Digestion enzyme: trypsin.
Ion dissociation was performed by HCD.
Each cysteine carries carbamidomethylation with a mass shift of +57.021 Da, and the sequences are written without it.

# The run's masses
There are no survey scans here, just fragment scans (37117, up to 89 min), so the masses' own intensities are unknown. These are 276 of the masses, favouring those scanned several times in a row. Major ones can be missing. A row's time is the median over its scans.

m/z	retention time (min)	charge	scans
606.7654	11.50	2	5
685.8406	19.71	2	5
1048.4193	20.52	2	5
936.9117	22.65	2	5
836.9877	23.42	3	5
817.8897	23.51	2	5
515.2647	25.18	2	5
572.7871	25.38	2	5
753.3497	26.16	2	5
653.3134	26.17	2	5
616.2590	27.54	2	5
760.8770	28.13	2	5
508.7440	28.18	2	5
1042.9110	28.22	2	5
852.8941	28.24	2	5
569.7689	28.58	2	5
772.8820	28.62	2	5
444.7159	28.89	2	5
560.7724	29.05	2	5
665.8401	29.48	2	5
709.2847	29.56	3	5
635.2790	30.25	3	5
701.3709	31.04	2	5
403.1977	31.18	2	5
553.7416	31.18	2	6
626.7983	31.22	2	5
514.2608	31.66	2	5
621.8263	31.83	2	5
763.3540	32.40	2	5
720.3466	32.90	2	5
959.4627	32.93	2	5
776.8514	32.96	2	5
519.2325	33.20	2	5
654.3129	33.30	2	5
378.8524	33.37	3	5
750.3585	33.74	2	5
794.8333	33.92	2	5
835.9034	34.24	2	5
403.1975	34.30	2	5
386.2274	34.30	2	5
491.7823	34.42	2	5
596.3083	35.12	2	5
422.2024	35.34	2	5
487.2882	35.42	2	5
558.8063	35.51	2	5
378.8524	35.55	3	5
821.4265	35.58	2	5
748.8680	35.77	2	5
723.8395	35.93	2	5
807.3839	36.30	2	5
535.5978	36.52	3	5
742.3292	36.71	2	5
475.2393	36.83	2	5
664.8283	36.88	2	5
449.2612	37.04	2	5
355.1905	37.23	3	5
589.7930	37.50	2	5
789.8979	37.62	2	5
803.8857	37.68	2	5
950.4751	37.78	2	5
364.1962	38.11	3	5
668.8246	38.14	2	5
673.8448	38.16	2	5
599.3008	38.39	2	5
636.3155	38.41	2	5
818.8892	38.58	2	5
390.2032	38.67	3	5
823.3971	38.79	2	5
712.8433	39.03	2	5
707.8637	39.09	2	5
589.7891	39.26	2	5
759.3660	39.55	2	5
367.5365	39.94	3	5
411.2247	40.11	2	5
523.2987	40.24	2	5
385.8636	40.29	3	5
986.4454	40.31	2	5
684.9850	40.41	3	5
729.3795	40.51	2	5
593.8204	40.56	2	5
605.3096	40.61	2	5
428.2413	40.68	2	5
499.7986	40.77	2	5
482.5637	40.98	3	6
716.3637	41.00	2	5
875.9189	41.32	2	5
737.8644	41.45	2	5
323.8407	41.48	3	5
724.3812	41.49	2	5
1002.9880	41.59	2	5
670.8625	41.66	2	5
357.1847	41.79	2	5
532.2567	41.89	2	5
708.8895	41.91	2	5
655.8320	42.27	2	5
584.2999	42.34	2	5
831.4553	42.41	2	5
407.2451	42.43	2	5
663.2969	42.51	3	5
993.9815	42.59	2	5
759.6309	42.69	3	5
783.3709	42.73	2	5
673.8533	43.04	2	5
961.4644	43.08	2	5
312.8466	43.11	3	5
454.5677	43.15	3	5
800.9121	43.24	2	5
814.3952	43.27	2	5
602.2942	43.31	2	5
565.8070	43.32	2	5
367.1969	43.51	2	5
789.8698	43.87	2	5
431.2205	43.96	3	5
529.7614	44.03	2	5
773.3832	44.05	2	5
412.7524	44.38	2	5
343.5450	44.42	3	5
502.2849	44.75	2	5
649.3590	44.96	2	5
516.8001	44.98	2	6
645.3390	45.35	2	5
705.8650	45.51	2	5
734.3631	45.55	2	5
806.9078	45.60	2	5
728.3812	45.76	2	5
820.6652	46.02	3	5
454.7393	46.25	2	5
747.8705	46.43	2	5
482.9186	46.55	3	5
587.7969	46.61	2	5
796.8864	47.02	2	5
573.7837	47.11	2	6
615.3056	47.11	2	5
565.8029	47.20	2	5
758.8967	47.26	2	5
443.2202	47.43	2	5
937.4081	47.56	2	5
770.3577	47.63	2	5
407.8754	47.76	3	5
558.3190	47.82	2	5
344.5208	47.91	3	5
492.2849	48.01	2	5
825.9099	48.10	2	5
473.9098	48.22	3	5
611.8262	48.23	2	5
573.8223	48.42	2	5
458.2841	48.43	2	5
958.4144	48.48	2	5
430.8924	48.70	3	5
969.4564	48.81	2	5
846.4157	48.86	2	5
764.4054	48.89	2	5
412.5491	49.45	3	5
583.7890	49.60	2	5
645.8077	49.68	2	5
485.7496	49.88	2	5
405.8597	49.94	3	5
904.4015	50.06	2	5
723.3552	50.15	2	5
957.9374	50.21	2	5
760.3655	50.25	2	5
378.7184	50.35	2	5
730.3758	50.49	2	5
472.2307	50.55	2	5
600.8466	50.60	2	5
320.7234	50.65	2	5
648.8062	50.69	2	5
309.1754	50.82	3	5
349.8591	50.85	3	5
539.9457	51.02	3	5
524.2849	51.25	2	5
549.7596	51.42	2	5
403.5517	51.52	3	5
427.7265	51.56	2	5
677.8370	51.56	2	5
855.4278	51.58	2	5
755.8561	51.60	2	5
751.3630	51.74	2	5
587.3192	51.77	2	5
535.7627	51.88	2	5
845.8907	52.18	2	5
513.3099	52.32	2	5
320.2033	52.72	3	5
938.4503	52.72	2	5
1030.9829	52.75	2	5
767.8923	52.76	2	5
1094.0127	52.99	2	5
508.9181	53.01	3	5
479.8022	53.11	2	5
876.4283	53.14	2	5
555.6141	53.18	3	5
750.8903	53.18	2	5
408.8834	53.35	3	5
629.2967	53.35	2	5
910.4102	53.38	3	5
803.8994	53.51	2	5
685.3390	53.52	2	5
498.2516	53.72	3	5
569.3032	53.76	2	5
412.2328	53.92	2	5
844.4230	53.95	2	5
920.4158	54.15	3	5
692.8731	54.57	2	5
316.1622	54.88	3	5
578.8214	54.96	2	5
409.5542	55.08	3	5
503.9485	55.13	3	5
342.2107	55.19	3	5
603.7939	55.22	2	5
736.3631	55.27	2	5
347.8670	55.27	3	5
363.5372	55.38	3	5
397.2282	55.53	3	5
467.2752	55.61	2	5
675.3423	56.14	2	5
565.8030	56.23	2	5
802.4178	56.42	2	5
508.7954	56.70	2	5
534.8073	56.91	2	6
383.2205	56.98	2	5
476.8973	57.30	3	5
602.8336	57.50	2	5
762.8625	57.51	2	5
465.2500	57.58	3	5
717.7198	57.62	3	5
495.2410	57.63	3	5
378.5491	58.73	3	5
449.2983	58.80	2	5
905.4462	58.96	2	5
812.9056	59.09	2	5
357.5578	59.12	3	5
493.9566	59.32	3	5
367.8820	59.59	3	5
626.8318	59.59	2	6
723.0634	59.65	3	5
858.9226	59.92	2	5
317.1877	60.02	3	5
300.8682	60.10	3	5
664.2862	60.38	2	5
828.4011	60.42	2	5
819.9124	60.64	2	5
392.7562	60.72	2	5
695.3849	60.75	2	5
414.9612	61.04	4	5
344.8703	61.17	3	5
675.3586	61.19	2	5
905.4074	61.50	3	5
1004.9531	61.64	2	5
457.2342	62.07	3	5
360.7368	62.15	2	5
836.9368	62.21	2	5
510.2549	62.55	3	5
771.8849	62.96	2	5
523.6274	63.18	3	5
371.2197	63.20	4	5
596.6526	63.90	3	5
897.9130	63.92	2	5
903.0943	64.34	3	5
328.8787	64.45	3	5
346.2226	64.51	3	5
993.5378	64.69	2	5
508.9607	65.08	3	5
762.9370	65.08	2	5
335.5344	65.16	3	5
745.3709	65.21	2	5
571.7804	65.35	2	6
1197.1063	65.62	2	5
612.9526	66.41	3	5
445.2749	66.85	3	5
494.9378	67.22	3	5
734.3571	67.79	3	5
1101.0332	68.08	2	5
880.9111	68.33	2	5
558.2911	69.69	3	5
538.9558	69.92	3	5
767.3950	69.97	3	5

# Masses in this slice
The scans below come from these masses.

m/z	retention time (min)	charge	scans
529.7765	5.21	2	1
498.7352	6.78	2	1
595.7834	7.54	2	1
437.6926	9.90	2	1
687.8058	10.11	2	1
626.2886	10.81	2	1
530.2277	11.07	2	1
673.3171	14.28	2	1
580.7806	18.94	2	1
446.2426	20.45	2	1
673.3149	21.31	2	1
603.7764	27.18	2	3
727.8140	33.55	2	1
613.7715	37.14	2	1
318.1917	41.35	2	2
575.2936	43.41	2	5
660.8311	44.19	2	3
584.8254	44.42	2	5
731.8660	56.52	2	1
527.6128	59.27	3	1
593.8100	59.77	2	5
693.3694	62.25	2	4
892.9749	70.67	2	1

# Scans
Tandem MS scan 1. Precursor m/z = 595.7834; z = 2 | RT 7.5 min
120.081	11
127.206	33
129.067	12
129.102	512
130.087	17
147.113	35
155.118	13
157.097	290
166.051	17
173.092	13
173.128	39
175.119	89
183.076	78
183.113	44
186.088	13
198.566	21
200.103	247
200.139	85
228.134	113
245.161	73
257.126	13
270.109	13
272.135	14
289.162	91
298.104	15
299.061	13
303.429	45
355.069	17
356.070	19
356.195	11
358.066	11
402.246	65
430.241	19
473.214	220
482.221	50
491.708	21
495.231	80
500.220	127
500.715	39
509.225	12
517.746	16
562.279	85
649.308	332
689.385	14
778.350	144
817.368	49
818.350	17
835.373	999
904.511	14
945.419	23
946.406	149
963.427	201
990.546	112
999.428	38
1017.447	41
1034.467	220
Labelled peaks:
129.102	a2
157.097	b2
175.119	y1
186.088	QG internal
200.103	AQ internal
200.139	a3
228.134	b3
257.126	AQG internal
272.135	y2-NH3
289.162	y2
356.195	b4
402.246	y3
473.214	y8-H2O²⁺
482.221	y8²⁺
509.225	y9-NH3²⁺
562.279	y4
649.308	y5
778.350	y6
817.368	y7-H2O
818.350	y7-NH3
835.373	y7
945.419	y8-H2O
946.406	y8-NH3
963.427	y8
999.428	b10-NH3
1017.447	y9-NH3
1034.467	y9
Assignment: GVAQGESCINR
Est. probability: 99%
Alternatives: none found

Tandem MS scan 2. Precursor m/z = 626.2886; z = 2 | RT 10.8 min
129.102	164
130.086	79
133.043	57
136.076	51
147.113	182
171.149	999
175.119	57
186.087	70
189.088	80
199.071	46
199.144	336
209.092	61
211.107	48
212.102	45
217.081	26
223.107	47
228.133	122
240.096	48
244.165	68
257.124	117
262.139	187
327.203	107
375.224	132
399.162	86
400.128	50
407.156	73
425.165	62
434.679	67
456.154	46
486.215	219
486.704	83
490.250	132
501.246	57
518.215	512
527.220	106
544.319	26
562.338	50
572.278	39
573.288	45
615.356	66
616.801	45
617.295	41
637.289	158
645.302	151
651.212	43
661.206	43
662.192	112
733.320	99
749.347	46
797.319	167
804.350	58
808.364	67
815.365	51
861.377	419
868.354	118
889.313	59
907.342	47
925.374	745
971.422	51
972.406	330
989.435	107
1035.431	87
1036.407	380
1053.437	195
Labelled peaks:
129.102	y1-H2O
130.086	y1-NH3
133.043	imm(C(cam))
147.113	y1
171.149	a2
186.087	QG internal
199.144	b2
228.133	VQ internal
257.124	QGA internal
262.139	y2
327.203	b3
375.224	y3
399.162	y6²⁺
434.679	y7²⁺
490.250	y4
518.215	y9-H2O²⁺
527.220	y9²⁺
573.288	y5-CH4SO
637.289	y5
733.320	y6-CH4SO
797.319	y6
804.350	y7-CH4SO
861.377	y8-CH4SO
868.354	y7
925.374	y8
989.435	y9-CH4SO
1035.431	y9-H2O
1036.407	y9-NH3
1053.437	y9
Assignment: VVQGACM[Oxidation]DLDK
Est. probability: 99%
Alternatives: none found

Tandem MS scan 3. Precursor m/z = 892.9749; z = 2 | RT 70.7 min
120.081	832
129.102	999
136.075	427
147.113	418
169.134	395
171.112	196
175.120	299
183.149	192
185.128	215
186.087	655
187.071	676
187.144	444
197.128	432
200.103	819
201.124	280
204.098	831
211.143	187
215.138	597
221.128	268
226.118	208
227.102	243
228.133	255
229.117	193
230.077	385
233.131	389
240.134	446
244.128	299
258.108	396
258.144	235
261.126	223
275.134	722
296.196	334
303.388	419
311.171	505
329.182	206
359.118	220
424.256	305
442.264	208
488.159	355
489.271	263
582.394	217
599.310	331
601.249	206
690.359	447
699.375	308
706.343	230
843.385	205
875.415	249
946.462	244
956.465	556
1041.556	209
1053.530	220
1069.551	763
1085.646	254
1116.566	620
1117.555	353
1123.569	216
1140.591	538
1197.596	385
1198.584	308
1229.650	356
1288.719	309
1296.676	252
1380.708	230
Labelled peaks:
186.087	y2-H2O
187.071	y2-NH3
204.098	y2
228.133	AGV internal
230.077	b2
240.134	GVT-H2O internal
258.108	y3-NH3
258.144	GVT internal
275.134	y3
329.182	AGVT internal
359.118	b3
488.159	b4
489.271	y5
599.310	b11²⁺
601.249	b5
690.359	b13-H2O²⁺
699.375	b13²⁺
843.385	b7
956.465	b8
1041.556	a9
1069.551	b9
1123.569	b10-NH3
1140.591	b10
1197.596	b11
1296.676	b12
1380.708	b13-NH3
Assignment: NDEELNKLLAGVTIAQG
Est. probability: 99%
Alternatives: none found

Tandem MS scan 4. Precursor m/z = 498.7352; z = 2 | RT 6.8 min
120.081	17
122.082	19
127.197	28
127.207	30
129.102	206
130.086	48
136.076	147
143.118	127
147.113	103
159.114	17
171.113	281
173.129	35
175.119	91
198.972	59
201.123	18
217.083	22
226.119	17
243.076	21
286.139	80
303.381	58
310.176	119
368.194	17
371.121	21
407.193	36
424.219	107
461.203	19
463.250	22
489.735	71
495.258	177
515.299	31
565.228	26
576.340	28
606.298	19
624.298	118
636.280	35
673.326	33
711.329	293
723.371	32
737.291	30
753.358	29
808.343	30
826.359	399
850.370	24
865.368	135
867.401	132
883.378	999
Labelled peaks:
129.102	y1-H2O
130.086	y1-NH3
136.076	imm(Y)
143.118	a2
147.113	y1
171.113	b2
217.083	SE internal
286.139	b3
310.176	y2
407.193	y3-NH3
424.219	y3
489.735	parent-H2O²⁺
495.258	y4
624.298	y5
711.329	y6
808.343	y7-H2O
826.359	y7
865.368	y8-H2O
883.378	y8
Assignment: LGDSEANYK
Est. probability: 99%
Alternatives: none found

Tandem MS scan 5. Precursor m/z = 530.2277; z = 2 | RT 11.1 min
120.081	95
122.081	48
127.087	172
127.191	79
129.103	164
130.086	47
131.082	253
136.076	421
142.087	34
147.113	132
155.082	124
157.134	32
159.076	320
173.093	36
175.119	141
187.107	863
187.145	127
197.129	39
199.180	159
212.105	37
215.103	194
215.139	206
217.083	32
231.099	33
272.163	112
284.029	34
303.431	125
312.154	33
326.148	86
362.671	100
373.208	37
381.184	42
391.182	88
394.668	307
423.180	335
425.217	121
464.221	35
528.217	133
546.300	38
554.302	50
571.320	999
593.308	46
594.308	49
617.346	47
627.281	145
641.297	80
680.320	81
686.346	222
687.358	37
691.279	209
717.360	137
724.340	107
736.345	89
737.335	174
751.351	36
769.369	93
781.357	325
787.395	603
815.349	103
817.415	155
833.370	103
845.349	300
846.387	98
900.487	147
Labelled peaks:
129.103	y1-H2O
130.086	y1-NH3
136.076	imm(Y)
147.113	y1
187.107	a2
215.103	b2
362.671	y6-CH4SO²⁺
381.184	y3
391.182	y7-CH4SO²⁺
394.668	y6²⁺
423.180	y7²⁺
464.221	y4-CH4SO
528.217	y4
627.281	y5-CH4SO
691.279	y5
781.357	y7-CH4SO
845.349	y7
Assignment: DVGPYM[Oxidation]M[Oxidation]SK
Est. probability: 90%
Alternatives: none found
Likely interfering peptide: SAITDPNNVK, 2+, precursor 529.78. Ions: b2 159.076, b3 272.163, b4 373.208, y5 571.320, y6 686.346, y7 787.395

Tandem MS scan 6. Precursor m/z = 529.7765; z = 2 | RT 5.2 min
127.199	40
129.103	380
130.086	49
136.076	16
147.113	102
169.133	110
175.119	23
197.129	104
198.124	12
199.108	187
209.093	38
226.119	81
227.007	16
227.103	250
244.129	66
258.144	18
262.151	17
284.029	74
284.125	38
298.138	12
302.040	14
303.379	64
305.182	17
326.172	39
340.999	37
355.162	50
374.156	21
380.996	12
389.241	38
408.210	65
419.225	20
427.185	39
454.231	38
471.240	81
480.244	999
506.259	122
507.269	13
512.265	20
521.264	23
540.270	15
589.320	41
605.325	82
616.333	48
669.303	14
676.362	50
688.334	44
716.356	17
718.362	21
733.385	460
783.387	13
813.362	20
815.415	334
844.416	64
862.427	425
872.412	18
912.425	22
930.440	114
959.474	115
Labelled peaks:
129.103	y1-H2O
130.086	y1-NH3
147.113	y1
169.133	a2
197.129	b2
199.108	PE-CO internal
209.093	PE-H2O internal
227.103	PE internal
258.144	AVS internal
284.125	PEG internal
305.182	y3
326.172	b3
355.162	PEGA internal
419.225	y4
454.231	b5
471.240	y10-H2O²⁺
480.244	y10²⁺
506.259	y5
521.264	parent-NH3²⁺
605.325	y6
676.362	y7
716.356	y8-NH3
733.385	y8
844.416	y9-H2O
862.427	y9
959.474	y10
Assignment: VPEGAVSNGTK
Est. probability: 99%
Alternatives: none found

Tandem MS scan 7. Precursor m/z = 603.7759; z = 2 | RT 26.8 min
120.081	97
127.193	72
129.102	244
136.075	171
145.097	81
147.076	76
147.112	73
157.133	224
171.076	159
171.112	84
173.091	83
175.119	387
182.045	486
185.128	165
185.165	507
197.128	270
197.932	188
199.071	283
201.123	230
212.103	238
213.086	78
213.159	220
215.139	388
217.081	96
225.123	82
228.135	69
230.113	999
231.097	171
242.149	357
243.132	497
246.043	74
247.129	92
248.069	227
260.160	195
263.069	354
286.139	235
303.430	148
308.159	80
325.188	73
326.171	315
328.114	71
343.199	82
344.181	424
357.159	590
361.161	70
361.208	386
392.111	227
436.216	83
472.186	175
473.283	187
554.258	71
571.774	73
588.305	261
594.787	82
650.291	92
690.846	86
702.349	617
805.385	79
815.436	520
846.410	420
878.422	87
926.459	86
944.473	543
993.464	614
Labelled peaks:
175.119	y1
199.071	b2-CH4SO
263.069	b2
328.114	b3-CH4SO
392.111	b3
473.283	y4
571.774	parent-CH4SO²⁺
588.305	y5
702.349	y6
815.436	y7
926.459	y8-H2O
944.473	y8
Assignment: DM[Oxidation]ELNDLNAR
Est. probability: 99%
Alternatives: none found

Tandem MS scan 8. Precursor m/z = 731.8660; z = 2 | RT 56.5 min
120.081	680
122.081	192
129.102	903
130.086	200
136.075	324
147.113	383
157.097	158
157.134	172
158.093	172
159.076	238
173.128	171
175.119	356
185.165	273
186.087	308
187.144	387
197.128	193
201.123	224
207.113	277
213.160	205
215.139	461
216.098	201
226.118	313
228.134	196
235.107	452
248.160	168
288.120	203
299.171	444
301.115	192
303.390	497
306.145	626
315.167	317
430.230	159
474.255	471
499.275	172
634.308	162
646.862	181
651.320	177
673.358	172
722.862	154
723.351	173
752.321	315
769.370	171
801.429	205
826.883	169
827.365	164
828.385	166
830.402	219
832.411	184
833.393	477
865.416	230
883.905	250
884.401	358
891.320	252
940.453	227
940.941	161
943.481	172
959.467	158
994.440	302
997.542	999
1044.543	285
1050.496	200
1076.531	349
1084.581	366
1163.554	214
Labelled peaks:
129.102	y1-H2O
130.086	y1-NH3
147.113	y1
158.093	a2
186.087	b2
201.123	y2-NH3
299.171	b3
315.167	y3-H2O
722.862	parent-NH3²⁺
752.321	y7
865.416	y8
1050.496	y10
1163.554	y11
Assignment: NAILNAIGTCTDAK picked at isotope +1
Est. probability: 50%
Alternatives: NAILN[Deamidated]AIGTCTDAK (confidence 15%); FDRDKPAESEIR (confidence 5%)

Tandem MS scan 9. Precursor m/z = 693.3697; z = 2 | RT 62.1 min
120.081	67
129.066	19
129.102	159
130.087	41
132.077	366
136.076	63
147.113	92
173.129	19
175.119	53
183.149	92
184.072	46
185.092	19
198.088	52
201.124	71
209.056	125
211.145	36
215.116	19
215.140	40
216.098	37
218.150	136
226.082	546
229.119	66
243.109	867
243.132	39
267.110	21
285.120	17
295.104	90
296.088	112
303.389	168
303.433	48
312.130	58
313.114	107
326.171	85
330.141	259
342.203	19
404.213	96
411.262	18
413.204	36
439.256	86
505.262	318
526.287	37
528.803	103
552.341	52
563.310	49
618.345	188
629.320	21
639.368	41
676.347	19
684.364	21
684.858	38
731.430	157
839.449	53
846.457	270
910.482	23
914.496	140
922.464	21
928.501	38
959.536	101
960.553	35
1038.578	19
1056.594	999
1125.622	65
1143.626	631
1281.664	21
Labelled peaks:
129.102	y1-H2O
130.087	y1-NH3
147.113	y1
183.149	PI-CO internal
185.092	SP internal
198.088	QS-H2O internal
201.124	y2-NH3
211.145	PI internal
215.116	a2
215.140	IT internal
216.098	QS internal
218.150	y2
226.082	b2-NH3
229.119	ID internal
243.109	b2
312.130	b3-H2O
313.114	b3-NH3
326.171	PID internal
330.141	b3
342.203	IDL internal
404.213	y4
413.204	SPID internal
439.256	PIDL internal
505.262	y5
528.803	y10²⁺
552.341	PIDLI internal
563.310	y11-H2O²⁺
618.345	y6
684.364	parent-H2O²⁺
684.858	parent-NH3²⁺
731.430	y7
846.457	y8
959.536	y9
1038.578	y10-H2O
1056.594	y10
1125.622	y11-H2O
1143.626	y11
Assignment: NQSPIDLITGEAK
Est. probability: 99%
Alternatives: none found

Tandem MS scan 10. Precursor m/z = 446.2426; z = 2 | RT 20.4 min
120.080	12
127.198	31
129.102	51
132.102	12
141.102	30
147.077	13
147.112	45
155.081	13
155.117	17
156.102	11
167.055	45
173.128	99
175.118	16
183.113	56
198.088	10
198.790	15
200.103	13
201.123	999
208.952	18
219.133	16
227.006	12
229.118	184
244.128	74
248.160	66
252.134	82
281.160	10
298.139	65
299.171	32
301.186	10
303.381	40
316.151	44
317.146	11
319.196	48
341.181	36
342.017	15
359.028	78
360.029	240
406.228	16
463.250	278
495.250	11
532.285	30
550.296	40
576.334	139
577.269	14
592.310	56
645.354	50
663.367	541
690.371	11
Labelled peaks:
129.102	y1-H2O
147.112	y1
201.123	a2
229.118	b2
248.160	y2
298.139	b3-H2O
301.186	y3-H2O
316.151	b3
317.146	GSAT internal
319.196	y3
406.228	y4
463.250	y5
576.334	y6
645.354	y7-H2O
663.367	y7
Assignment: DLSIGSATK
Est. probability: 99%
Alternatives: none found

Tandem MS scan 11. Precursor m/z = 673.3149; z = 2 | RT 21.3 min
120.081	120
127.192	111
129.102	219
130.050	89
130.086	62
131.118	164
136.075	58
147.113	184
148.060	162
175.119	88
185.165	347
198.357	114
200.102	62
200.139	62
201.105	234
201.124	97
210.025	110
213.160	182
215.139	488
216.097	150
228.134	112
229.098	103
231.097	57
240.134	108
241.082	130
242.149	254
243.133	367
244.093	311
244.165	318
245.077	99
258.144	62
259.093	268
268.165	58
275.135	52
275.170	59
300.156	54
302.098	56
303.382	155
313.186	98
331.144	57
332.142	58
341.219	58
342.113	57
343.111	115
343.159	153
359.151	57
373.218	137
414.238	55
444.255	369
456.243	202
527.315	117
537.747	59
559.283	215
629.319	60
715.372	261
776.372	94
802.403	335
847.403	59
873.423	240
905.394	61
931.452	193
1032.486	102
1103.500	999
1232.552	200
Labelled peaks:
175.119	y1
215.139	a2
243.133	b2
300.156	b3
302.098	EGD internal
343.159	GVDA internal
373.218	y3
444.255	y4
559.283	y5
715.372	y7
802.403	y8
931.452	y9
1103.500	y11
1232.552	y12
Assignment: IEGDESGVDAPTR
Est. probability: 99%
Alternatives: none found

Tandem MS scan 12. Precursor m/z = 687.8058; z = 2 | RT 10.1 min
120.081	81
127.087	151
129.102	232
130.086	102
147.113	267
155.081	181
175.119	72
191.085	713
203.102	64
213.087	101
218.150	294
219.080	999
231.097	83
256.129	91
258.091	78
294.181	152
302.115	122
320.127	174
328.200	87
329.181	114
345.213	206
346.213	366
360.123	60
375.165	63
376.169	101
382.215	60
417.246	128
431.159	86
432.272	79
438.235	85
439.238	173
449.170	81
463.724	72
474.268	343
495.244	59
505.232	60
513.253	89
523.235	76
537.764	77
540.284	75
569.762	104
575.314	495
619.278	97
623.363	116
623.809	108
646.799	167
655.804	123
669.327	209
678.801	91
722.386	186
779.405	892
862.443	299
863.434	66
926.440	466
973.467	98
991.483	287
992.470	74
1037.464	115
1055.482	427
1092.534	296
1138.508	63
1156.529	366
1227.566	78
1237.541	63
Labelled peaks:
120.081	imm(F)
129.102	y1-H2O
130.086	y1-NH3
147.113	y1
155.081	b2-CH4SO
191.085	a2
203.102	TE-CO internal
213.087	TE-H2O internal
218.150	y2
219.080	b2
231.097	TE internal
256.129	b3-CH4SO
302.115	b3-H2O
320.127	b3
328.200	y3-H2O
329.181	y3-NH3
346.213	y3
417.246	y4
431.159	b4-H2O
449.170	b4
463.724	y9²⁺
474.268	y5
569.762	y11-H2O²⁺
575.314	y6
655.804	parent-CH4SO²⁺
678.801	parent-H2O²⁺
722.386	y7
779.405	y8
862.443	y9-CH4SO
926.440	y9
991.483	y10-CH4SO
1037.464	y10-H2O
1055.482	y10
1092.534	y11-CH4SO
1156.529	y11
1227.566	y12
Assignment: M[Oxidation]ATEM[Oxidation]GFTGAQAK
Est. probability: 99%
Alternatives: none found

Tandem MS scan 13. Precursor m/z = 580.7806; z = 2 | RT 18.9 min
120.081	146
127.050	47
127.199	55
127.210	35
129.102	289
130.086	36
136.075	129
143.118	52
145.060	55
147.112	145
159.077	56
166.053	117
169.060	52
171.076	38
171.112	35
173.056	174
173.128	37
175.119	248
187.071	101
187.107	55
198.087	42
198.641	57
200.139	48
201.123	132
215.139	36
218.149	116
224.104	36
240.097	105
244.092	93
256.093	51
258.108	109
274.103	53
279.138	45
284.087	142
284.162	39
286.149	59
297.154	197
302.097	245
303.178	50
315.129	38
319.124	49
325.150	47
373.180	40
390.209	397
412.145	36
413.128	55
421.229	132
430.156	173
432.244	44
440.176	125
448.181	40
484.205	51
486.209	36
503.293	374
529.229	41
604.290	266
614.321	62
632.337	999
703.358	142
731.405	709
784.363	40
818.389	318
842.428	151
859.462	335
Labelled peaks:
145.060	a2
159.077	GE-CO internal
169.060	GE-H2O internal
173.056	b2
173.128	LS-CO internal
175.119	y1
187.071	GE internal
201.123	LS internal
240.097	EQ-H2O internal
258.108	EQ internal
274.103	a3
284.087	b3-H2O
286.149	y2-NH3
302.097	b3
303.178	y2
315.129	GEQ internal
373.180	y3-NH3
390.209	y3
412.145	b4-H2O
413.128	b4-NH3
421.229	y7-H2O²⁺
430.156	b4
503.293	y4
529.229	b5
614.321	y5-H2O
632.337	y5
731.405	y6
859.462	y7
Assignment: N[Deamidated]GEQVELSQR
Est. probability: 99%
Alternatives: none found

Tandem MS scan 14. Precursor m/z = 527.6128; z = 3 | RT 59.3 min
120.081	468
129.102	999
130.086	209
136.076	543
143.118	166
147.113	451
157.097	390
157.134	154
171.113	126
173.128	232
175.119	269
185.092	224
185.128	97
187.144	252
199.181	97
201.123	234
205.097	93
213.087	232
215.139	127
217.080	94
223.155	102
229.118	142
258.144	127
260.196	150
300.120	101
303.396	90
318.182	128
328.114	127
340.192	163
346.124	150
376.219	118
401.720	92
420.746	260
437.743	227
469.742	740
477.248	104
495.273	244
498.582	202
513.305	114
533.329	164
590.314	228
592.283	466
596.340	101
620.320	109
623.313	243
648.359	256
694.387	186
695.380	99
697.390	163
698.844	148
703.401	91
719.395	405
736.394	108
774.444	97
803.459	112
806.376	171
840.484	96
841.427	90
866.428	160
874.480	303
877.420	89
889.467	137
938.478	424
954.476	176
Labelled peaks:
129.102	y1-H2O
130.086	y1-NH3
147.113	y1
215.139	y4-NH3²⁺
260.196	y2
513.305	b5
533.329	y5
596.340	b6-H2O
648.359	y6
697.390	b7-H2O
719.395	y7
866.428	y8
Assignment: KIGDVTTM[Oxidation]ADSSVLK
Est. probability: 99%
Alternatives: none found
Likely interfering peptide: RGYTNVDALDVTQK, 3+, precursor 527.27. Ions: y3 376.219, y5 590.314, b5 592.283, y6 703.401, b7 806.376, b8 877.420, y8 889.467

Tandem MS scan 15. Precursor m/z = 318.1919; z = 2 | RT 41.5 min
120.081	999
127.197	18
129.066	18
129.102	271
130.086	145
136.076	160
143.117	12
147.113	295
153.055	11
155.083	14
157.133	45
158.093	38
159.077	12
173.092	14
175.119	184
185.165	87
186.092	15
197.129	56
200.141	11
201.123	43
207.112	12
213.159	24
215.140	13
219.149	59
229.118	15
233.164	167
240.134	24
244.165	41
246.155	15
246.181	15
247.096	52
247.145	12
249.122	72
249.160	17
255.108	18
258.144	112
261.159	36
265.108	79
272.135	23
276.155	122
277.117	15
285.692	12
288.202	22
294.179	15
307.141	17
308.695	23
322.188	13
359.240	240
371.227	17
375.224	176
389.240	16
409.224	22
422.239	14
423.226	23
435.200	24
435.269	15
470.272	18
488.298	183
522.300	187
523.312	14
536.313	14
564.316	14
Labelled peaks: no ion series assigned
Assignment: unassigned

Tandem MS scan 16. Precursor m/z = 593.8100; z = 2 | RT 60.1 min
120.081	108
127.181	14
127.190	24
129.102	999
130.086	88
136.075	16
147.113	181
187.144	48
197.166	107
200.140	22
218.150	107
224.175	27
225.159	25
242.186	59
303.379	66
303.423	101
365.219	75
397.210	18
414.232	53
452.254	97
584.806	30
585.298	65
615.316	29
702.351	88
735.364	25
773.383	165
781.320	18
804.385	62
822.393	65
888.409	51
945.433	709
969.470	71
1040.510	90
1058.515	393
Labelled peaks:
120.081	imm(F)
129.102	y1-H2O
130.086	y1-NH3
136.075	imm(Y)
147.113	y1
200.140	y2-H2O
218.150	y2
224.175	b2-H2O
225.159	b2-NH3
242.186	b2
365.219	y3
397.210	b4-NH3
414.232	b4
452.254	y4
584.806	parent-H2O²⁺
585.298	parent-NH3²⁺
615.316	y5
702.351	y6
735.364	b7
773.383	y7
804.385	b8-H2O
822.393	b8
888.409	y8
945.433	y9
969.470	b9
1040.510	b10
1058.515	y10
Assignment: KLGDASYSFAK
Est. probability: 99%
Alternatives: none found

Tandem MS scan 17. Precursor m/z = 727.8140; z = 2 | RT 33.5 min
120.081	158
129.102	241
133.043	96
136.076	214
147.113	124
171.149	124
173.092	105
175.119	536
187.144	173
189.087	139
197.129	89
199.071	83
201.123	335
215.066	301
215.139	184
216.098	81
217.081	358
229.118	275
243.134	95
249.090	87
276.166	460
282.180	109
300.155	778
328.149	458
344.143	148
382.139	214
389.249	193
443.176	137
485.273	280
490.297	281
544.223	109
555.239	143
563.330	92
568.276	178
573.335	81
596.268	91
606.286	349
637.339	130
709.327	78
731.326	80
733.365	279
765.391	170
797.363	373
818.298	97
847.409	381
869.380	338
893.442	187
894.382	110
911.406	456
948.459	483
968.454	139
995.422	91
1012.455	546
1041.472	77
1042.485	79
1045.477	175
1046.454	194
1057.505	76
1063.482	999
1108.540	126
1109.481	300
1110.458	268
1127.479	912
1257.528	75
Labelled peaks:
133.043	imm(C(cam))
175.119	y1
187.144	TL-CO internal
189.087	DT-CO internal
197.129	TL-H2O internal
199.071	DT-H2O internal
201.123	DI-CO internal
215.066	b2
215.139	TL internal
216.098	TN internal
217.081	DT internal
229.118	DI internal
249.090	M[Oxidation]T internal
276.166	y2
300.155	a3
328.149	b3
344.143	DID internal
389.249	y3
443.176	b4
490.297	y4
544.223	b5
555.239	y9-H2O²⁺
573.335	y5-CH4SO
637.339	y5
733.365	y6-CH4SO
797.363	y6
818.298	b7
847.409	y7-CH4SO
894.382	y7-NH3
911.406	y7
948.459	y8-CH4SO
995.422	y8-NH3
1012.455	y8
1063.482	y9-CH4SO
1110.458	y9-NH3
1127.479	y9
Assignment: [Acetyl]-GDIDTNCM[Oxidation]TLTR
Est. probability: 99%
Alternatives: none found

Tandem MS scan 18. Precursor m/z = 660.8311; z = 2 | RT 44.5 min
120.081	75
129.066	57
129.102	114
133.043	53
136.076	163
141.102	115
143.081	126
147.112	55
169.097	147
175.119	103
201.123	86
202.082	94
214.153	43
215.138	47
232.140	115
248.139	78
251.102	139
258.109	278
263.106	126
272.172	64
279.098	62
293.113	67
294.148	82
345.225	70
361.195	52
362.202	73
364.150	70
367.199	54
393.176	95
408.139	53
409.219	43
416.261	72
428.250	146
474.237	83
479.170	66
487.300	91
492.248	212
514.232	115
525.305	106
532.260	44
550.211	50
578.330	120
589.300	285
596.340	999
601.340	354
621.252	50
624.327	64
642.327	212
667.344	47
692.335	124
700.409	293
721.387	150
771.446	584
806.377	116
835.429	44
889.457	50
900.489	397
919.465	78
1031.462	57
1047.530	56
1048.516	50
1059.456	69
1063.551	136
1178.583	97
Labelled peaks:
136.076	imm(Y)
143.081	b2
175.119	y1
232.140	y2
258.109	b3
345.225	y3
364.150	YEA internal
408.139	DYE internal
416.261	y4
487.300	y5
550.211	b5
601.340	y6
621.252	b6
700.409	y7
771.446	y8
900.489	y9
1063.551	y10
1178.583	y11
Assignment: AADYEAVNAALGR
Est. probability: 50%
Alternatives: AADYEAVNAAIGR (confidence 50%)

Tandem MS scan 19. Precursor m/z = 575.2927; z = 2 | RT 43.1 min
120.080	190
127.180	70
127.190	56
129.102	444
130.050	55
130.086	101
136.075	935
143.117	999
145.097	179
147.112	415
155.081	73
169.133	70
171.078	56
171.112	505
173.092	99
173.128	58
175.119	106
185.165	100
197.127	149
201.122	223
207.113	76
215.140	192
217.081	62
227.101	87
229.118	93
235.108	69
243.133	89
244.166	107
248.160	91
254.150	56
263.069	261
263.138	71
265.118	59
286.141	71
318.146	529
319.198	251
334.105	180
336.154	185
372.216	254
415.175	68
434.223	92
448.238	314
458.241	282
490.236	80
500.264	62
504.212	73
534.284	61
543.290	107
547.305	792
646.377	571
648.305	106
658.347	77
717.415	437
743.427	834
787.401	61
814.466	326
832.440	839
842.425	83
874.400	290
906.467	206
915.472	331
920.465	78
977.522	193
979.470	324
Labelled peaks:
129.102	y1-H2O
130.086	y1-NH3
143.117	a2
145.097	AT-CO internal
147.112	y1
155.081	AT-H2O internal
171.112	b2
173.092	AT internal
201.122	VE-CO internal
229.118	VE internal
248.160	y2
254.150	b3-CH4SO
263.069	M[Oxidation]D internal
286.141	DAV internal
318.146	b3
319.198	y3
334.105	M[Oxidation]DA internal
448.238	y4
458.241	y9-CH4SO²⁺
490.236	y9²⁺
504.212	b5
543.290	parent-CH4SO²⁺
547.305	y5
646.377	y6
717.415	y7
832.440	y8
915.472	y9-CH4SO
979.470	y9
Assignment: GLM[Oxidation]DAVVEATK
Est. probability: 99%
Alternatives: none found

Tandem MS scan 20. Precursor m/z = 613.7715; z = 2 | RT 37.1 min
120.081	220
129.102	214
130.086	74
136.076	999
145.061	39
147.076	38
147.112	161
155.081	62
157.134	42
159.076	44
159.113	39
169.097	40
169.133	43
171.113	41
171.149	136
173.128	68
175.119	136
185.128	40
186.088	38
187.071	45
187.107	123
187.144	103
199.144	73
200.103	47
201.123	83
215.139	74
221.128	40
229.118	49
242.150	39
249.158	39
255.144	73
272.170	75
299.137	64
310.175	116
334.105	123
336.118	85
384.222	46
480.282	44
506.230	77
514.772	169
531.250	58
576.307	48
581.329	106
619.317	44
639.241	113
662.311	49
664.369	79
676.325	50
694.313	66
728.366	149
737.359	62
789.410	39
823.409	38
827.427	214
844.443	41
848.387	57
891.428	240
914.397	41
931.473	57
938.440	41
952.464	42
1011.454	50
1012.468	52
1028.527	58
Labelled peaks:
129.102	y1-H2O
130.086	y1-NH3
136.076	imm(Y)
145.061	a2
147.112	y1
310.175	y2
336.118	b3
480.282	y4
581.329	y5
664.369	y6-CH4SO
728.366	y6
827.427	y7-CH4SO
891.428	y7
Assignment: DGYYM[Oxidation]TGIYK
Est. probability: 99%
Alternatives: none found

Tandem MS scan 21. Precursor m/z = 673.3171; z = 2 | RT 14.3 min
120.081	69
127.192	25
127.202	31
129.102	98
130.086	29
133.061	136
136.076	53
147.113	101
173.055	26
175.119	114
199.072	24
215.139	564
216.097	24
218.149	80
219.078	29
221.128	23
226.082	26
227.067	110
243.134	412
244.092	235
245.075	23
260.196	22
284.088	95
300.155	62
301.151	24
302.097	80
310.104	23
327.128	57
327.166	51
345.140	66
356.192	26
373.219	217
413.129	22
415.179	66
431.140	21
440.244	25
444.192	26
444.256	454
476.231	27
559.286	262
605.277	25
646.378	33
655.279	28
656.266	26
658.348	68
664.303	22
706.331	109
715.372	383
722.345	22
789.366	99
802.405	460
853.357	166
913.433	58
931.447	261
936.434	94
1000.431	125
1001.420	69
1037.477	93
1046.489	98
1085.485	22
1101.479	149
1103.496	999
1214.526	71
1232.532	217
The same precursor as scan 11, but 7 min earlier. Shared peaks include that scan's y3, y4, y5, y7, y8, y9, y11 and y12.
Labelled peaks:
173.055	GD internal
175.119	y1
215.139	a2
227.067	DE-H2O internal
243.134	b2
245.075	DE internal
284.088	EGD-H2O internal
300.155	b3
302.097	EGD internal
356.192	y3-NH3
373.219	y3
415.179	b4
431.140	EGDE internal
444.256	y4
559.286	y5
658.348	y6
664.303	parent-H2O²⁺
715.372	y7
802.405	y8
913.433	y9-H2O
931.447	y9
1085.485	y11-H2O
1103.496	y11
1214.526	y12-H2O
1232.532	y12
Assignment: IEGDESGVDAPTR
Est. probability: 99%
Alternatives: none found

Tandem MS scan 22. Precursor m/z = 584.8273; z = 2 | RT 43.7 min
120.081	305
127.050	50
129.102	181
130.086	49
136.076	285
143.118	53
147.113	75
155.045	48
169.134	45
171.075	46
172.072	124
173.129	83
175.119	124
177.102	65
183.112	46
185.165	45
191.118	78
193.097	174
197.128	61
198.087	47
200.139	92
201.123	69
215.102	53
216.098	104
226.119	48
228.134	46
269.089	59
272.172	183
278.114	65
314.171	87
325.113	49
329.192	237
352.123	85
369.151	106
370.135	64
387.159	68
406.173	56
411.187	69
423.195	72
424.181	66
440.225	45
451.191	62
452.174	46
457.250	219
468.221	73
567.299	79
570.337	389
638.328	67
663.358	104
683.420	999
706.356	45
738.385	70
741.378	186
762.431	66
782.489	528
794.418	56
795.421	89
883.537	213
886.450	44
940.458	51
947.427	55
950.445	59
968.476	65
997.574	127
Labelled peaks:
155.045	b2-NH3
172.072	b2
173.129	TV-CO internal
175.119	y1
183.112	TV-H2O internal
198.087	NT-H2O internal
201.123	TV internal
216.098	NT internal
269.089	b3-NH3
272.172	y2
329.192	y3
369.151	b4-H2O
370.135	b4-NH3
387.159	b4
440.225	y4-NH3
457.250	y4
468.221	b5-H2O
570.337	y5
683.420	y6
782.489	y7
883.537	y8
997.574	y9
Assignment: GNNTVLLQGPR
Est. probability: 99%
Alternatives: none found

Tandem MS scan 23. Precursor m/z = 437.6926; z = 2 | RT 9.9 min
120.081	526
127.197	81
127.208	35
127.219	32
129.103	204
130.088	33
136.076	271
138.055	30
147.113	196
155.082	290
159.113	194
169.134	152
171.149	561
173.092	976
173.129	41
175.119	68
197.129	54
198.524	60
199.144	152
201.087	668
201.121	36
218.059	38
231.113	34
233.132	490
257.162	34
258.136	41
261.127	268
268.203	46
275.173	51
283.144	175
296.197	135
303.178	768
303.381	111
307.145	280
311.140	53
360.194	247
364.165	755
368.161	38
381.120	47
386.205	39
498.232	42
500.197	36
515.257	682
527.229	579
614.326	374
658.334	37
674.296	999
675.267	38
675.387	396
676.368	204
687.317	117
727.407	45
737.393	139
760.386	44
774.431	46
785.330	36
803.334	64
Labelled peaks:
120.081	imm(F)
129.103	y1-H2O
130.088	y1-NH3
136.076	imm(Y)
147.113	y1
173.092	a2
201.087	b2
218.059	GC internal
283.144	FY-CO internal
307.145	y2
311.140	FY internal
364.165	y3
368.161	FYG internal
527.229	y4
674.296	y5
785.330	y6-H2O
803.334	y6
Assignment: AEFYGCK
Est. probability: 99%
Alternatives: none found
Likely interfering peptide: M[Oxidation]IVPDQR, 2+, precursor 437.73. Ions: y1 175.119, b2 261.127, y2 303.178, b3 360.194, y4 515.257, y5 614.326, y6 727.407

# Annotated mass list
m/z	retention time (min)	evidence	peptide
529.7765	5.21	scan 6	VPEGAVSNGTK
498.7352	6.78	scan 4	LGDSEANYK
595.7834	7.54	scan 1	GVAQGESCINR
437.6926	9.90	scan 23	AEFYGCK
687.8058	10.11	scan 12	M[Oxidation]ATEM[Oxidation]GFTGAQAK
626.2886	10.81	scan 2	VVQGACM[Oxidation]DLDK
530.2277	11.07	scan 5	DVGPYM[Oxidation]M[Oxidation]SK
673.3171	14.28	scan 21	IEGDESGVDAPTR
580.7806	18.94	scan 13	N[Deamidated]GEQVELSQR
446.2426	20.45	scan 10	DLSIGSATK
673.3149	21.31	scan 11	IEGDESGVDAPTR
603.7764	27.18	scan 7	DM[Oxidation]ELNDLNAR
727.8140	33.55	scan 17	[Acetyl]-GDIDTNCM[Oxidation]TLTR
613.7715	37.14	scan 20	DGYYM[Oxidation]TGIYK
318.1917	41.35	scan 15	unlabelled
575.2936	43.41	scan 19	GLM[Oxidation]DAVVEATK
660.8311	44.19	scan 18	AADYEAVNAALGR (I or L uncertain)
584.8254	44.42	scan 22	GNNTVLLQGPR
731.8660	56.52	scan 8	NAILNAIGTCTDAK picked at isotope +1 (only a guess)
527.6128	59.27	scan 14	KIGDVTTM[Oxidation]ADSSVLK
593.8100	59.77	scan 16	KLGDASYSFAK
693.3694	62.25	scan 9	NQSPIDLITGEAK
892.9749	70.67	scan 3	NDEELNKLLAGVTIAQG